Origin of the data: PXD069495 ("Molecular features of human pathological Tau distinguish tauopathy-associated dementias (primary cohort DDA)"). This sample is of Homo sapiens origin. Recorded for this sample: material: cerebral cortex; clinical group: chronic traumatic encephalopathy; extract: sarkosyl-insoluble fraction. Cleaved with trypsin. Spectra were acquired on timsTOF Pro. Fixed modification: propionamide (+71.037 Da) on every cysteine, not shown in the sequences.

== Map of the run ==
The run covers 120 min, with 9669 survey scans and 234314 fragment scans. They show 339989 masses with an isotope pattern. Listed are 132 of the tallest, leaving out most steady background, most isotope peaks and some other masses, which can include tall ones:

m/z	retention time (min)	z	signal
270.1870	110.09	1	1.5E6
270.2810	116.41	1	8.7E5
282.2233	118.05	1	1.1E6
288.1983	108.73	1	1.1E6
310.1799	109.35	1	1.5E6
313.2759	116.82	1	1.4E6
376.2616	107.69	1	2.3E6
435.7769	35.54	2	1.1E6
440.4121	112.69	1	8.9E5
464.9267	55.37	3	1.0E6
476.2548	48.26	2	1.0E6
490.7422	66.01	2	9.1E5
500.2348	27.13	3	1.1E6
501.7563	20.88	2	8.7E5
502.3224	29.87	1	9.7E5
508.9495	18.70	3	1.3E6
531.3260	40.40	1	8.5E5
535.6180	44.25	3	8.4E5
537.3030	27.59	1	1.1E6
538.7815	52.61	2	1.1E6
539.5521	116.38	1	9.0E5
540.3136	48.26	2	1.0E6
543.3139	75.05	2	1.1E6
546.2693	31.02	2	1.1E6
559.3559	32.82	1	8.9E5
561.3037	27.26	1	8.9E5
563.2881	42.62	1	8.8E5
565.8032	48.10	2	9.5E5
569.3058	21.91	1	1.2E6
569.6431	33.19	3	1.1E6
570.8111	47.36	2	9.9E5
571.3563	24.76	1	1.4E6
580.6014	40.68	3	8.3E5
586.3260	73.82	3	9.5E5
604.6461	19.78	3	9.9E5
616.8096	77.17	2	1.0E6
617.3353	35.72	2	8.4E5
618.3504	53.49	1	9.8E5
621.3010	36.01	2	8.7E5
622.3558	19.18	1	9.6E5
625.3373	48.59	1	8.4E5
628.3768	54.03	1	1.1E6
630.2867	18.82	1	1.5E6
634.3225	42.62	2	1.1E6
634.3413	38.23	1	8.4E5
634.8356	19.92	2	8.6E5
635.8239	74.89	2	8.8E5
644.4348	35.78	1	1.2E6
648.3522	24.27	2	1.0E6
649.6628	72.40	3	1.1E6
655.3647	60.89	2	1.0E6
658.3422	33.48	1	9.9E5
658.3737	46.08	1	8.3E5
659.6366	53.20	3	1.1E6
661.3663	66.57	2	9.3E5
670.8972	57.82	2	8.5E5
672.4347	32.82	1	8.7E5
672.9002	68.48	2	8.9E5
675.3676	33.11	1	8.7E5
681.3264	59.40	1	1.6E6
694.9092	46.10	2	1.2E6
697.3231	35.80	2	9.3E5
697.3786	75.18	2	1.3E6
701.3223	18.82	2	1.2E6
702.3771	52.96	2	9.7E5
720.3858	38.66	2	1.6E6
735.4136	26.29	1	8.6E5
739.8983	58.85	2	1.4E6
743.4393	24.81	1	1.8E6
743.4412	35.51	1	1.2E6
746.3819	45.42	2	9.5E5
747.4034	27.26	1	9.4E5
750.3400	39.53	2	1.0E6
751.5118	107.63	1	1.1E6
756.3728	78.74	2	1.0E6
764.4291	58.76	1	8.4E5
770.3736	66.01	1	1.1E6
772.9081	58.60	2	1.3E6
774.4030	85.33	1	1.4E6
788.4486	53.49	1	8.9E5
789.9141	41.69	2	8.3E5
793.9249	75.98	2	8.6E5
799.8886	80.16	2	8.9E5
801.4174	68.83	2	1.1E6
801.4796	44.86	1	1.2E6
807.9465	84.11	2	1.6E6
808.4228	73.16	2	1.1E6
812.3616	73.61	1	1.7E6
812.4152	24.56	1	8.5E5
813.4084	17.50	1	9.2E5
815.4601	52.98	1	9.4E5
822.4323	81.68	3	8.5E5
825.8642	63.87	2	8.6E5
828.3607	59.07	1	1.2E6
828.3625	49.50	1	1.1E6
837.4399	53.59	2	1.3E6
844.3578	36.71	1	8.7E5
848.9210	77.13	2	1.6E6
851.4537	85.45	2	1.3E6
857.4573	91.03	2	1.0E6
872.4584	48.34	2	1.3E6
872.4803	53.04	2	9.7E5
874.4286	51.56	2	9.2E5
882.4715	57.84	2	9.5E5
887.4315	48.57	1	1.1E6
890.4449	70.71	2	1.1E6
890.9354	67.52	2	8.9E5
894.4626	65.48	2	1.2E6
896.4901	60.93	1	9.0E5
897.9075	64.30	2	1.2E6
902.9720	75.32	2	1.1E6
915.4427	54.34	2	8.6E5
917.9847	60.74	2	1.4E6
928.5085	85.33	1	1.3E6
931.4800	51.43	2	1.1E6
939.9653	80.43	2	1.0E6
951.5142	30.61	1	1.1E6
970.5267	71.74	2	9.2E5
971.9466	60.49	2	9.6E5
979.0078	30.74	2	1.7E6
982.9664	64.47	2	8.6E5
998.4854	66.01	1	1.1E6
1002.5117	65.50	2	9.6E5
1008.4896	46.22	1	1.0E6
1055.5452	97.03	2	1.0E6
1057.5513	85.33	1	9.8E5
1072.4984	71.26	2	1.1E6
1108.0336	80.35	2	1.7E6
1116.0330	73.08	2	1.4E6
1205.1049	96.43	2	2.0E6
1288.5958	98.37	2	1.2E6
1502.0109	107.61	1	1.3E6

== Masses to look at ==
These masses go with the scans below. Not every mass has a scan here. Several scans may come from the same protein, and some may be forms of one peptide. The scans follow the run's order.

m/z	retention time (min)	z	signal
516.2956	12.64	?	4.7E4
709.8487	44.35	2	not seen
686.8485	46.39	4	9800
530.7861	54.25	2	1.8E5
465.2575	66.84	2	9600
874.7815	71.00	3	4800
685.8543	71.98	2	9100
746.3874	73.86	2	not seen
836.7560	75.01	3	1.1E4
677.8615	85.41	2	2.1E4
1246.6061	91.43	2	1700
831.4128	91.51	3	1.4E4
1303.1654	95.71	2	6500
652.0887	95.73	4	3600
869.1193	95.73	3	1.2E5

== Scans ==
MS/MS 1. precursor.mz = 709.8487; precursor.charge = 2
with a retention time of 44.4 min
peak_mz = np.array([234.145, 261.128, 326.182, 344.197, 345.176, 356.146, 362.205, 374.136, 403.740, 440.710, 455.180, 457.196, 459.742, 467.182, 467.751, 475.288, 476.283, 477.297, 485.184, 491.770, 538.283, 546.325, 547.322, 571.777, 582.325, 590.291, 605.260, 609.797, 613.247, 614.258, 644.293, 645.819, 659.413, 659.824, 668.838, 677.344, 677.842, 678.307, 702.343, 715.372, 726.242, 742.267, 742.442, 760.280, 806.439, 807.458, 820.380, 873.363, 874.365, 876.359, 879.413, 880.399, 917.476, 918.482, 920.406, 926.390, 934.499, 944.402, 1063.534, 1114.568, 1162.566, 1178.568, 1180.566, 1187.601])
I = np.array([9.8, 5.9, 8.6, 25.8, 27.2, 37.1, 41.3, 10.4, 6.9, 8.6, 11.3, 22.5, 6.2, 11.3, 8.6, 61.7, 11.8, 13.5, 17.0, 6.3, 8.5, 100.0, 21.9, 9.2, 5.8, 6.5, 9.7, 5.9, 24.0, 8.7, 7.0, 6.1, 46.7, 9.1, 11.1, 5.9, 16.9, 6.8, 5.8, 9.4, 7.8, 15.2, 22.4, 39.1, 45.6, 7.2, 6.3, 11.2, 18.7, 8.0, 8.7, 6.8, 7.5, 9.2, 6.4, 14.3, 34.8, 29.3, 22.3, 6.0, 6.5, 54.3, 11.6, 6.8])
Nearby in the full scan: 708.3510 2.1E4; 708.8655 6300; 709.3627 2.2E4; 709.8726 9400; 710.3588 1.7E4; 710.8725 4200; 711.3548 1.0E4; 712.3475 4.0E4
Match: [Formyl]-EVDEQMLAIQSK
Certainty: 75%
Also possible: n/a
Source protein: Tubulin beta-3 chain (TUBB3, Q13509) (or a close relative), if the peptide is right
Ions assigned:
234.15 → y2
362.21 → y3
475.29 → y4
546.33 → y5
659.41 → y6
1162.57 → y10
760.28 → b6
873.36 → b7
944.40 → b8
344.20 → y3-H2O
345.18 → y3-NH3
742.27 → b6-H2O
926.39 → b8-H2O

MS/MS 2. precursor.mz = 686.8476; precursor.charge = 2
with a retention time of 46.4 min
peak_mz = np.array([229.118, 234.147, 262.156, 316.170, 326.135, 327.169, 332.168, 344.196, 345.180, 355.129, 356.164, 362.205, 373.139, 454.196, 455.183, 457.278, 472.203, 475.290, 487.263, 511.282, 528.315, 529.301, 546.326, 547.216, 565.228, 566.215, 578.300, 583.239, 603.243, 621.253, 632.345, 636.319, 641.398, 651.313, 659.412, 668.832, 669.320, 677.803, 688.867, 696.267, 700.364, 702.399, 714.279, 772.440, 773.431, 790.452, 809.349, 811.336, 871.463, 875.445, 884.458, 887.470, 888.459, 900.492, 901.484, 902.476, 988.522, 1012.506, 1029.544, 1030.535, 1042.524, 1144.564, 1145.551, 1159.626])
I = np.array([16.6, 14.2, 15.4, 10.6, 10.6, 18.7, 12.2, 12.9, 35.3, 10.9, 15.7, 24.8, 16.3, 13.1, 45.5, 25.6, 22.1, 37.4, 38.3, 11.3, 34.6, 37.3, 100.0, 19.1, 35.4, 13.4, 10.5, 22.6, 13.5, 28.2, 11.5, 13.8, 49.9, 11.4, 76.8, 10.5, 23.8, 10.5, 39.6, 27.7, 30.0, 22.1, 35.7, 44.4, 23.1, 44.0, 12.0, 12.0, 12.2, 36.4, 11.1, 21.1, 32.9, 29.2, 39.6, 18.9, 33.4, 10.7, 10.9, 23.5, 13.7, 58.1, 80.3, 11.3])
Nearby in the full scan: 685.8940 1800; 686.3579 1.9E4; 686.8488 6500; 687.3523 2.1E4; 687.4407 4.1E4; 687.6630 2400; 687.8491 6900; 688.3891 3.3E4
Match: EVD[Dehydrated]EQMLAIQSK
Certainty: 45%
Also possible: EVDE[Dehydrated]QMLAIQSK [40%]
Source protein: Tubulin beta-3 chain (TUBB3, Q13509) (or a close relative)
Ions assigned (best match):
234.15 → y2
362.21 → y3
475.29 → y4
546.33 → y5
659.41 → y6
790.45 → y7
1144.56 → y10
229.12 → b2
326.14 → b3
455.18 → b4
583.24 → b5
714.28 → b6
344.20 → y3-H2O
345.18 → y3-NH3
457.28 → y4-H2O
528.32 → y5-H2O
529.30 → y5-NH3
641.40 → y6-H2O
772.44 → y7-H2O
773.43 → y7-NH3
900.49 → y8-H2O
901.48 → y8-NH3
1029.54 → y9-H2O
1030.54 → y9-NH3
565.23 → b5-H2O
566.22 → b5-NH3
696.27 → b6-H2O
809.35 → b7-H2O
316.17 → int MLA
355.13 → int D[Dehydrated]EQ
454.20 → int VD[Dehydrated]EQ

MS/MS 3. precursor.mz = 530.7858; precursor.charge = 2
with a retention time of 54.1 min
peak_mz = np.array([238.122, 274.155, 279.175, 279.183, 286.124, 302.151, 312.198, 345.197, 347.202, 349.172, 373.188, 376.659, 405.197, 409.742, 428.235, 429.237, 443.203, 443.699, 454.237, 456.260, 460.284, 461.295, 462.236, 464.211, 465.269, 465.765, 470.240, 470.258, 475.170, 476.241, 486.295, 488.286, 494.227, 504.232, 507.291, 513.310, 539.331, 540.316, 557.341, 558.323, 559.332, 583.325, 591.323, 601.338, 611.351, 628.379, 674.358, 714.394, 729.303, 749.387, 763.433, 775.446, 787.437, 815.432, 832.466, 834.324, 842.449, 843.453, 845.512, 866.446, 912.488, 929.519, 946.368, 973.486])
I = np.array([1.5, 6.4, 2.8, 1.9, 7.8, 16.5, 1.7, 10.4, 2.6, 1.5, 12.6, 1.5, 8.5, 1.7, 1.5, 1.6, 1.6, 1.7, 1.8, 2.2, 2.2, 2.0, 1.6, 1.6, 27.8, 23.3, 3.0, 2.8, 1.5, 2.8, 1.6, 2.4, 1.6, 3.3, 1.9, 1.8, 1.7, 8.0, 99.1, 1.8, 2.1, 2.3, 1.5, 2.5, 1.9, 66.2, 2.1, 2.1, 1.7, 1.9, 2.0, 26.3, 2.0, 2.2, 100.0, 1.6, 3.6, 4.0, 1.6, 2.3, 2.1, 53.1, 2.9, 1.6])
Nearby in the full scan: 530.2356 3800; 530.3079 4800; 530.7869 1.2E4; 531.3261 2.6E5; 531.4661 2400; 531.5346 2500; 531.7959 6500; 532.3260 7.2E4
Match: MPGFAPLTAR
Certainty: 99%
Also possible: n/a
Source protein: Tubulin beta-3 chain (TUBB3, Q13509)
Ions assigned:
347.20 → y3
460.28 → y4
557.34 → y5
279.18 → y5++
628.38 → y6
775.45 → y7
832.47 → y8
929.52 → y9
465.27 → y9++
286.12 → b3
504.23 → b5
539.33 → y5-H2O
540.32 → y5-NH3
611.35 → y6-NH3
815.43 → y8-NH3
912.49 → y9-NH3
456.26 → y9-H2O++
302.15 → int PGF
373.19 → int PGFA
470.24 → int PGFAP
583.33 → int PGFAPL

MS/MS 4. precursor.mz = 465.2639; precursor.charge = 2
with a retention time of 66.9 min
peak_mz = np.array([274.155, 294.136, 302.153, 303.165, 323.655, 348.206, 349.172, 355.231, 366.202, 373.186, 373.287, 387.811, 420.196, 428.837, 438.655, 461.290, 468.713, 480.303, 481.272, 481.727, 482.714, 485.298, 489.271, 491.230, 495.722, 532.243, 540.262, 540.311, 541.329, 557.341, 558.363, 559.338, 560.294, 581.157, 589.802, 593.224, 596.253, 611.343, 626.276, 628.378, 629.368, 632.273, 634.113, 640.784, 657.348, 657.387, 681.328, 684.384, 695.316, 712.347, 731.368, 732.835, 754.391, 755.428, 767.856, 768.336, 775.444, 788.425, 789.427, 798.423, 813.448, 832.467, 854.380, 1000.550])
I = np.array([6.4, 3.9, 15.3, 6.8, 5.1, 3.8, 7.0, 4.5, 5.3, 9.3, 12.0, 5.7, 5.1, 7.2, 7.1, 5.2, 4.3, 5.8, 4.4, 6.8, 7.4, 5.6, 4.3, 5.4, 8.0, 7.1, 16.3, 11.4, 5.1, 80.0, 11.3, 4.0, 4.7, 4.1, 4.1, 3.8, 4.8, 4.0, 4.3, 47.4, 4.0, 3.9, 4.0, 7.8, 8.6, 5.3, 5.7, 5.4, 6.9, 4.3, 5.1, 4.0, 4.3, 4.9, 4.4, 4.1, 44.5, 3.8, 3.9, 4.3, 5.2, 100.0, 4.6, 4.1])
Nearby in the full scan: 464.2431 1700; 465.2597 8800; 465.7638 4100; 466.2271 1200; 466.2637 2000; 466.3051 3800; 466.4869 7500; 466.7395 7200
Against scan 3, the neutral mass is about 131.04 Da lighter. Shared peaks include that scan's y5, y6, y7 and y8. Shifted by that mass: scan 3's b5 to 373.19 (b4 here).
Match: PGFAPLTAR
Certainty: 99%
Also possible: n/a
Source protein: Tubulin beta-3 chain (TUBB3, Q13509)
Ions assigned:
557.34 → y5
628.38 → y6
775.44 → y7
832.47 → y8
302.15 → b3
373.19 → b4
684.38 → b7
540.31 → y5-NH3
611.34 → y6-NH3
274.16 → a3

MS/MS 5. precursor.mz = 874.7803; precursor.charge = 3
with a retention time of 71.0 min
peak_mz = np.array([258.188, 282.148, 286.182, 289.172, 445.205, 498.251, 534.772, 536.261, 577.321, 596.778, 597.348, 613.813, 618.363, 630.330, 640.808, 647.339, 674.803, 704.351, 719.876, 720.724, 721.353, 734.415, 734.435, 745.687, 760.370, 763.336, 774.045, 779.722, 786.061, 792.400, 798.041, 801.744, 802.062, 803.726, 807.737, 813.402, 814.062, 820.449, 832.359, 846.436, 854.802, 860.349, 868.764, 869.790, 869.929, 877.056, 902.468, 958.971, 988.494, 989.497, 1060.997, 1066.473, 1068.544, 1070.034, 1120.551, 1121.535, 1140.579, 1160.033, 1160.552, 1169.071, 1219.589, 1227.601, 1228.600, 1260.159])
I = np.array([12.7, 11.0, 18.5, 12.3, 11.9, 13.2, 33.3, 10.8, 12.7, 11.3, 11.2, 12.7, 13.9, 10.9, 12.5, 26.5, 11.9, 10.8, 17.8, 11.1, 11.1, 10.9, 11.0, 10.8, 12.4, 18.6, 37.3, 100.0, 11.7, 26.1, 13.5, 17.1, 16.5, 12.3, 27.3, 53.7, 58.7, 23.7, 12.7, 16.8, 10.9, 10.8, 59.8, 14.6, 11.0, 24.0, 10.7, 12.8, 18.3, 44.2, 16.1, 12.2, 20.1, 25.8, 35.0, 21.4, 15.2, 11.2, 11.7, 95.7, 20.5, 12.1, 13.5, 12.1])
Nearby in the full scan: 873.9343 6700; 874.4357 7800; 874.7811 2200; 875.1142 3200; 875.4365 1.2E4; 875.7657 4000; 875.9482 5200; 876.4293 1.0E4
Match: LATPTYGDLN[Deamidated]HLVSATM[Oxidation]SGVTTSLR
Certainty: 65%
Also possible: n/a
Source protein: Tubulin beta-3 chain (TUBB3, Q13509), if the peptide is right
Ions assigned:
577.32 → y5
289.17 → y5++
820.45 → y8
1068.54 → y10
534.77 → y10++
613.81 → y12++
719.88 → y14++
902.47 → y17++
988.49 → y19++
1070.03 → y20++
1120.55 → y21++
1169.07 → y22++
779.72 → y22+++
1219.59 → y23++
813.40 → y23+++
286.18 → b3
647.34 → b6
704.35 → b7
1061.00 → y20-H2O++
1160.55 → y22-NH3++
640.81 → b12-NH3++
868.76 → p-H2O+++

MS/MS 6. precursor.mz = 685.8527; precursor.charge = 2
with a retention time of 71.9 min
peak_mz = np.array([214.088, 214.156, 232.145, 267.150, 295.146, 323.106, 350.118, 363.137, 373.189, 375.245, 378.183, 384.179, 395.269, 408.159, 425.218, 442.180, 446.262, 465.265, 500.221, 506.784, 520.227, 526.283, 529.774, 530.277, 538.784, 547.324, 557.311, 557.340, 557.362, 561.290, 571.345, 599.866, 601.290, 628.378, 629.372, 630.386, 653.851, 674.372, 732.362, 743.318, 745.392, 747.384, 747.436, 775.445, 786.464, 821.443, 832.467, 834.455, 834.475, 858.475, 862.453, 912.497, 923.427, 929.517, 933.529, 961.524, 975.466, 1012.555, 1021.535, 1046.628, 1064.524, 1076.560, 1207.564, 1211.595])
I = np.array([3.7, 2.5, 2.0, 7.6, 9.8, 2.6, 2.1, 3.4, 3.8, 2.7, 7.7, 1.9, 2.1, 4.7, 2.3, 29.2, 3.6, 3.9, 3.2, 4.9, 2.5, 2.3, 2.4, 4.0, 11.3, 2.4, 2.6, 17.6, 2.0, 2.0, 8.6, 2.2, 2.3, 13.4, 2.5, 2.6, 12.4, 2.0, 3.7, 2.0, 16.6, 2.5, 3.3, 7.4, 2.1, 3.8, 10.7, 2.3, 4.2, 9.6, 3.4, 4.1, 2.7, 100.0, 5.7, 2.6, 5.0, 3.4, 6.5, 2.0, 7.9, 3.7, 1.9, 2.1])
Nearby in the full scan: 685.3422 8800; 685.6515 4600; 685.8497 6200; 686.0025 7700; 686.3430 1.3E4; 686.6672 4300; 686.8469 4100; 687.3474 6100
Compared with scan 3, this peptide measures about 310.13 Da heavier. Recurring here: that scan's y5, y6, y7, y8, y9 and y9++.
Match: FFM[Oxidation]PGFAPLTAR
Certainty: 99%
Also possible: n/a
Source protein: Tubulin beta-3 chain (TUBB3, Q13509)
Ions assigned:
557.34 → y5
628.38 → y6
775.45 → y7
832.47 → y8
929.52 → y9
465.27 → y9++
1076.56 → y10
538.78 → y10++
295.15 → b2
442.18 → b3
743.32 → b6
912.50 → y9-NH3
1012.56 → y10-CH4SO
506.78 → y10-CH4SO++
529.77 → y10-H2O++
530.28 → y10-NH3++
378.18 → b3-CH4SO
267.15 → a2
653.85 → p-CH4SO++
373.19 → int PGFA

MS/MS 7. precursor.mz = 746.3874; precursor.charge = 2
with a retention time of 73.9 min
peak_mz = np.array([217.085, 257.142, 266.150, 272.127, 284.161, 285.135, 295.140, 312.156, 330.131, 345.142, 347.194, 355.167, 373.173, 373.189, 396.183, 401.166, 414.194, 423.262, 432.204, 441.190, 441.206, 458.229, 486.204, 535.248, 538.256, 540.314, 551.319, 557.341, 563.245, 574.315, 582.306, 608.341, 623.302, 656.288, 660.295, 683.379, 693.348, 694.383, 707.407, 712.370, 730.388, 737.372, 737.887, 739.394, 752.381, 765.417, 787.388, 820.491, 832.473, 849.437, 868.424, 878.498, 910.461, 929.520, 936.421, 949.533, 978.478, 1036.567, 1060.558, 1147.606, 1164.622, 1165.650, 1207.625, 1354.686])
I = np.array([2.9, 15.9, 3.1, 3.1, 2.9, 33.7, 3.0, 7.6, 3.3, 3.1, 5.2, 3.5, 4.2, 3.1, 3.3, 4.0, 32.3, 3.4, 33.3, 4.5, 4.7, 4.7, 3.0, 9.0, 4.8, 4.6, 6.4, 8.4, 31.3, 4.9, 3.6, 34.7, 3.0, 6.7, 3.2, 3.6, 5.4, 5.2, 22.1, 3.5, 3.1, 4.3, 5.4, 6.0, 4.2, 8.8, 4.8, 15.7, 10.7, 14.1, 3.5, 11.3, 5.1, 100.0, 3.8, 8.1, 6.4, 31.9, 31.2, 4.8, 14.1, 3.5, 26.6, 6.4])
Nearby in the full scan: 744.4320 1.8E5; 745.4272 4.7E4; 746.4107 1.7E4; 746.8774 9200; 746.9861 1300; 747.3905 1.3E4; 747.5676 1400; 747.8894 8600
Relative to scan 3, this peptide measures about 431.20 Da heavier. Shared peaks include scan 3's y5, y8 and y9.
Match: HFFMPGFAPLTAR
Certainty: 99%
Also possible: n/a
Source protein: Tubulin beta-3 chain (TUBB3, Q13509)
Ions assigned:
557.34 → y5
832.47 → y8
929.52 → y9
1060.56 → y10
1207.63 → y11
1354.69 → y12
285.14 → b2
432.20 → b3
563.25 → b4
660.30 → b5
540.31 → y5-NH3
414.19 → b3-H2O
257.14 → a2
535.25 → a4
737.37 → p-H2O++
373.19 → int PGFA

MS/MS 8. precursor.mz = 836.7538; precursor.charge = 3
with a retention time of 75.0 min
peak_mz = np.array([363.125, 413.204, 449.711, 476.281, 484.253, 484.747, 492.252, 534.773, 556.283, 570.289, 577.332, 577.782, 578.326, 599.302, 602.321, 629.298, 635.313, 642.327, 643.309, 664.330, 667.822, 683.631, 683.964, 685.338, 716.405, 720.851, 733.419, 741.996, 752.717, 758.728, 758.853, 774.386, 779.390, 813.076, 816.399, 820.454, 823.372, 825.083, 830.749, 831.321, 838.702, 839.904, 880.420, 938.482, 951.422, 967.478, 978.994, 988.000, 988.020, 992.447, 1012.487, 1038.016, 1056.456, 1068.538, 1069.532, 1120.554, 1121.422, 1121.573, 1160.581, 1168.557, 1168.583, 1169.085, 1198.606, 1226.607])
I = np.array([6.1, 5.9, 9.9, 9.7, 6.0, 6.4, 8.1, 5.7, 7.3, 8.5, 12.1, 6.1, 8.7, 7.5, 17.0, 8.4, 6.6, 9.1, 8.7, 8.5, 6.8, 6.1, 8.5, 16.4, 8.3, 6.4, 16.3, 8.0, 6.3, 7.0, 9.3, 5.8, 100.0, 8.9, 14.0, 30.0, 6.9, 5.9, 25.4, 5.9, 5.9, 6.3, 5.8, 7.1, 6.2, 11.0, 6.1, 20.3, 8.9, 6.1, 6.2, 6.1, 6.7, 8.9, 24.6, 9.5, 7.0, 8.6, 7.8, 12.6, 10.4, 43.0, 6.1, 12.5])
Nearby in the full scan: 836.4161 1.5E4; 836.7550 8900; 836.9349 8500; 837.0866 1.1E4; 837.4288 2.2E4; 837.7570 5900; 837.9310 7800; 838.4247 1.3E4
Match: ATPTYGDLNHLVSATM[Oxidation]SGVTTSLR
Certainty: 90%
Also possible: n/a
Source protein: Tubulin beta-3 chain (TUBB3, Q13509)
Ions assigned:
476.28 → y4
577.33 → y5
733.42 → y7
820.45 → y8
967.48 → y9
484.25 → y9++
1068.54 → y10
534.77 → y10++
570.29 → y11++
1226.61 → y12
988.00 → y19++
1069.53 → y20++
1168.58 → y22++
779.39 → y22+++
813.08 → y23+++
685.34 → b13++
720.85 → b14++
716.41 → y7-NH3
1121.57 → y11-H2O
978.99 → y19-H2O++
830.75 → p-H2O+++

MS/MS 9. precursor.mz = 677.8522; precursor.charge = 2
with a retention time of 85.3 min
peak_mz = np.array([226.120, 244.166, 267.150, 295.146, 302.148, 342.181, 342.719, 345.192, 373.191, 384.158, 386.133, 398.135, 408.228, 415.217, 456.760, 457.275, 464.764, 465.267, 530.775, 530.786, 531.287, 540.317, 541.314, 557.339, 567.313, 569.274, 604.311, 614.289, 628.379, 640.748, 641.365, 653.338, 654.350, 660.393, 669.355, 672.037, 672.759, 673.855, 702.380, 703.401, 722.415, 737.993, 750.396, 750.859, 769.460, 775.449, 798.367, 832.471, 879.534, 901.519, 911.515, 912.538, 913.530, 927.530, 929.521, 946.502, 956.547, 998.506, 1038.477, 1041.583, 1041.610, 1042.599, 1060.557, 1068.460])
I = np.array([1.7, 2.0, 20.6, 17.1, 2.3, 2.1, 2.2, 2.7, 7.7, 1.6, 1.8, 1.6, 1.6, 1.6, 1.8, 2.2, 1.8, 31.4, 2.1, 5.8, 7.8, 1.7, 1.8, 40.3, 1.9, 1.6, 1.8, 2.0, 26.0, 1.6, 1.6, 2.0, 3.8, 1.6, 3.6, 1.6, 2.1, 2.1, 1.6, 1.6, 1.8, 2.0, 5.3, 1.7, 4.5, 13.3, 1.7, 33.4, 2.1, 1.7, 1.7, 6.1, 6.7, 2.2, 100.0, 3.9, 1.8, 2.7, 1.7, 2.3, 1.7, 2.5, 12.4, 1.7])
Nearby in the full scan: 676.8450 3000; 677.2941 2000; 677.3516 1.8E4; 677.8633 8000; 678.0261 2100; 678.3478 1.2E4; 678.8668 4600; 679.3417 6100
Compared with scan 6, the neutral mass is about 16.00 Da lighter. Recurring here: that scan's b2, y5, y6, y7, y8, y9 and y9++. Shifted by that mass, divided by the ion's charge: that scan's y10 to 1060.56, y10++ to 530.79.
Match: FFMPGFAPLTAR
Certainty: 99%
Also possible: n/a
Source protein: Tubulin beta-3 chain (TUBB3, Q13509)
Ions assigned:
557.34 → y5
628.38 → y6
775.45 → y7
832.47 → y8
929.52 → y9
465.27 → y9++
1060.56 → y10
530.79 → y10++
604.31 → y11++
295.15 → b2
798.37 → b7
540.32 → y5-NH3
408.23 → y8-NH3++
911.52 → y9-H2O
267.15 → a2
302.15 → int PGF
373.19 → int PGFA

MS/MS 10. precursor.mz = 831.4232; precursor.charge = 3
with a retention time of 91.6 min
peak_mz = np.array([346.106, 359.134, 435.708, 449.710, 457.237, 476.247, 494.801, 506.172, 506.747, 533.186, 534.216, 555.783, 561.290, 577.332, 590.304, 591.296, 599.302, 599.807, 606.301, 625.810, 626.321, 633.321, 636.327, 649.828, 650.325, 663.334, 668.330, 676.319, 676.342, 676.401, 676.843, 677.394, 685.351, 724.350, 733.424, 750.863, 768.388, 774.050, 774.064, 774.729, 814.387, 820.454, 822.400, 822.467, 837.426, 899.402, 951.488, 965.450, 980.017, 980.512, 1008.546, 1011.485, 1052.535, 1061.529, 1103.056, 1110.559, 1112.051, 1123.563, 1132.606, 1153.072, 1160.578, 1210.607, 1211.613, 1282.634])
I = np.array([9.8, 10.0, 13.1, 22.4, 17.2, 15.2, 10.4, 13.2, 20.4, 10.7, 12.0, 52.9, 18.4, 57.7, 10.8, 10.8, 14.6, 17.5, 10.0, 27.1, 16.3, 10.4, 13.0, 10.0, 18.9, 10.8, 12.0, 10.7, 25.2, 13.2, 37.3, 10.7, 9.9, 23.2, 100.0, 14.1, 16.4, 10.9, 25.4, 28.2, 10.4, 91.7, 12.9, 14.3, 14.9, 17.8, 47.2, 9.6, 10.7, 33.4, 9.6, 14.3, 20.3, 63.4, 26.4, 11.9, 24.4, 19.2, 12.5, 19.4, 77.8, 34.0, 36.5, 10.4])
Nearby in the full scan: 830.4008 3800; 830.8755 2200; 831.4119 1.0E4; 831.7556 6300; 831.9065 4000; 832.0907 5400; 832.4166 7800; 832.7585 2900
Compared with scan 8, this peptide measures about 15.99 Da lighter. Recurring here: that scan's b13++, y5, y7 and y8. Moved by the same mass, divided by the ion's charge: that scan's y9 to 951.49, y9++ to 476.25, y10 to 1052.54, y12 to 1210.61, y19++ to 980.02.
Match: ATPTYGDLNHLVSATMSGVTTSLR
Certainty: 99%
Also possible: n/a
Source protein: Tubulin beta-3 chain (TUBB3, Q13509)
Ions assigned:
577.33 → y5
676.40 → y6
733.42 → y7
820.45 → y8
951.49 → y9
476.25 → y9++
1052.54 → y10
1123.56 → y11
1210.61 → y12
837.43 → y16++
980.02 → y19++
1061.53 → y20++
1112.05 → y21++
1160.58 → y22++
774.05 → y22+++
1282.63 → b12
685.35 → b13++
1103.06 → y21-H2O++
633.32 → b12-NH3++
676.34 → b13-H2O++
534.22 → int PTYGD
676.84 → b13-H2O++ isotope
1211.61 → y12 isotope

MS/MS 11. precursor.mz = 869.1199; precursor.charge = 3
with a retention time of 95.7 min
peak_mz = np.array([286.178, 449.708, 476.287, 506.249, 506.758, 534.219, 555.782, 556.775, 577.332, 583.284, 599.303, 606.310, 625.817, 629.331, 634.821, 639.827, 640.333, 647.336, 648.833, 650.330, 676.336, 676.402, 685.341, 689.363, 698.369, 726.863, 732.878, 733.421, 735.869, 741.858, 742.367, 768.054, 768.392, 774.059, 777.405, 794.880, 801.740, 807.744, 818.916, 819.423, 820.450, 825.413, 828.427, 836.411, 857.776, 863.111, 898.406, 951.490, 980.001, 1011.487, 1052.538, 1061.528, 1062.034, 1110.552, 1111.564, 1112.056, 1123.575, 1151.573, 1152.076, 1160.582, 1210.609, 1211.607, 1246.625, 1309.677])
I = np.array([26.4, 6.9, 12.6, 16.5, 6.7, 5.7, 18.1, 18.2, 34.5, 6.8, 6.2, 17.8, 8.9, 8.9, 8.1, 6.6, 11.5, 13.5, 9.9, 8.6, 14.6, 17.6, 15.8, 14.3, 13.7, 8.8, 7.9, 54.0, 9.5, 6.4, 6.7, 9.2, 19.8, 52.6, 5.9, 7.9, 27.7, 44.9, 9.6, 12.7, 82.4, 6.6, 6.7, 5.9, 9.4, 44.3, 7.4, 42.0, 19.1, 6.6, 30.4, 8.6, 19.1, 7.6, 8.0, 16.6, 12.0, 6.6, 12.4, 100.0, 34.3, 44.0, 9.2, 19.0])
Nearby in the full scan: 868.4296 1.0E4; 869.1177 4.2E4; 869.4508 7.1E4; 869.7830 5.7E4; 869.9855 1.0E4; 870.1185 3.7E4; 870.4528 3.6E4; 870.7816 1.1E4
Relative to scan 10, this peptide measures about 113.09 Da heavier. Shared peaks include scan 10's y10, y11, y12, y19++, y20++, y21++, y22++ and y22+++.
Match: LATPTYGDLNHLVSATMSGVTTSLR
Certainty: 99%
Also possible: n/a
Source protein: Tubulin beta-3 chain (TUBB3, Q13509)
Ions assigned:
476.29 → y4
577.33 → y5
676.40 → y6
733.42 → y7
820.45 → y8
951.49 → y9
1052.54 → y10
1123.58 → y11
1210.61 → y12
1309.68 → y13
980.00 → y19++
1061.53 → y20++
1112.06 → y21++
1160.58 → y22++
774.06 → y22+++
807.74 → y23+++
1246.63 → y24++
286.18 → b3
647.34 → b6
648.83 → b12++
698.37 → b13++
777.41 → b15++
828.43 → y16-H2O++
1151.57 → y22-H2O++
1152.08 → y22-NH3++
629.33 → b6-H2O
583.28 → b11-H2O++
639.83 → b12-H2O++
689.36 → b13-H2O++
732.88 → b14-H2O++
768.39 → b15-H2O++
818.92 → b16-H2O++
863.11 → p-H2O+++
534.22 → int PTYGD
819.42 → b16-H2O++ isotope
1062.03 → y20++ isotope
1211.61 → y12 isotope

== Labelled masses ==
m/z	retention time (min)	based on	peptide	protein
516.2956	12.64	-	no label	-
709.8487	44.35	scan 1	[Formyl]-EVDEQMLAIQSK (uncertain)	TUBB3 (or a close relative), if the peptide is right
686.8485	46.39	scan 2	EVD[Dehydrated]EQMLAIQSK (site uncertain)	TUBB3 (or a close relative)
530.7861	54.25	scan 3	MPGFAPLTAR	TUBB3
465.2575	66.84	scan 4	PGFAPLTAR	TUBB3
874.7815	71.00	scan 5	LATPTYGDLN[Deamidated]HLVSATM[Oxidation]SGVTTSLR (uncertain)	TUBB3, if the peptide is right
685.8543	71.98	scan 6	FFM[Oxidation]PGFAPLTAR	TUBB3
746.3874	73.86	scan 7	HFFMPGFAPLTAR	TUBB3
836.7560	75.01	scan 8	ATPTYGDLNHLVSATM[Oxidation]SGVTTSLR	TUBB3
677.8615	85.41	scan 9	FFMPGFAPLTAR	TUBB3
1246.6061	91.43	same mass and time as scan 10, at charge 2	ATPTYGDLNHLVSATMSGVTTSLR	TUBB3
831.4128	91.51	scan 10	ATPTYGDLNHLVSATMSGVTTSLR	TUBB3
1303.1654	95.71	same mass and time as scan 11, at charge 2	LATPTYGDLNHLVSATMSGVTTSLR	TUBB3
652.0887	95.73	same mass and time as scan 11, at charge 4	LATPTYGDLNHLVSATMSGVTTSLR	TUBB3
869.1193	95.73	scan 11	LATPTYGDLNHLVSATMSGVTTSLR	TUBB3

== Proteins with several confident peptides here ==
- Scans 2, 3, 4, 6, 7, 8, 9, 10 and 11: 7 peptides of Tubulin beta-3 chain (TUBB3, Q13509). These scans cover residues 217-241, 264-276 and 325-336 of its 450 residues. 1 of the peptides could also come from a close relative. Scans 1 and 5 may belong here too.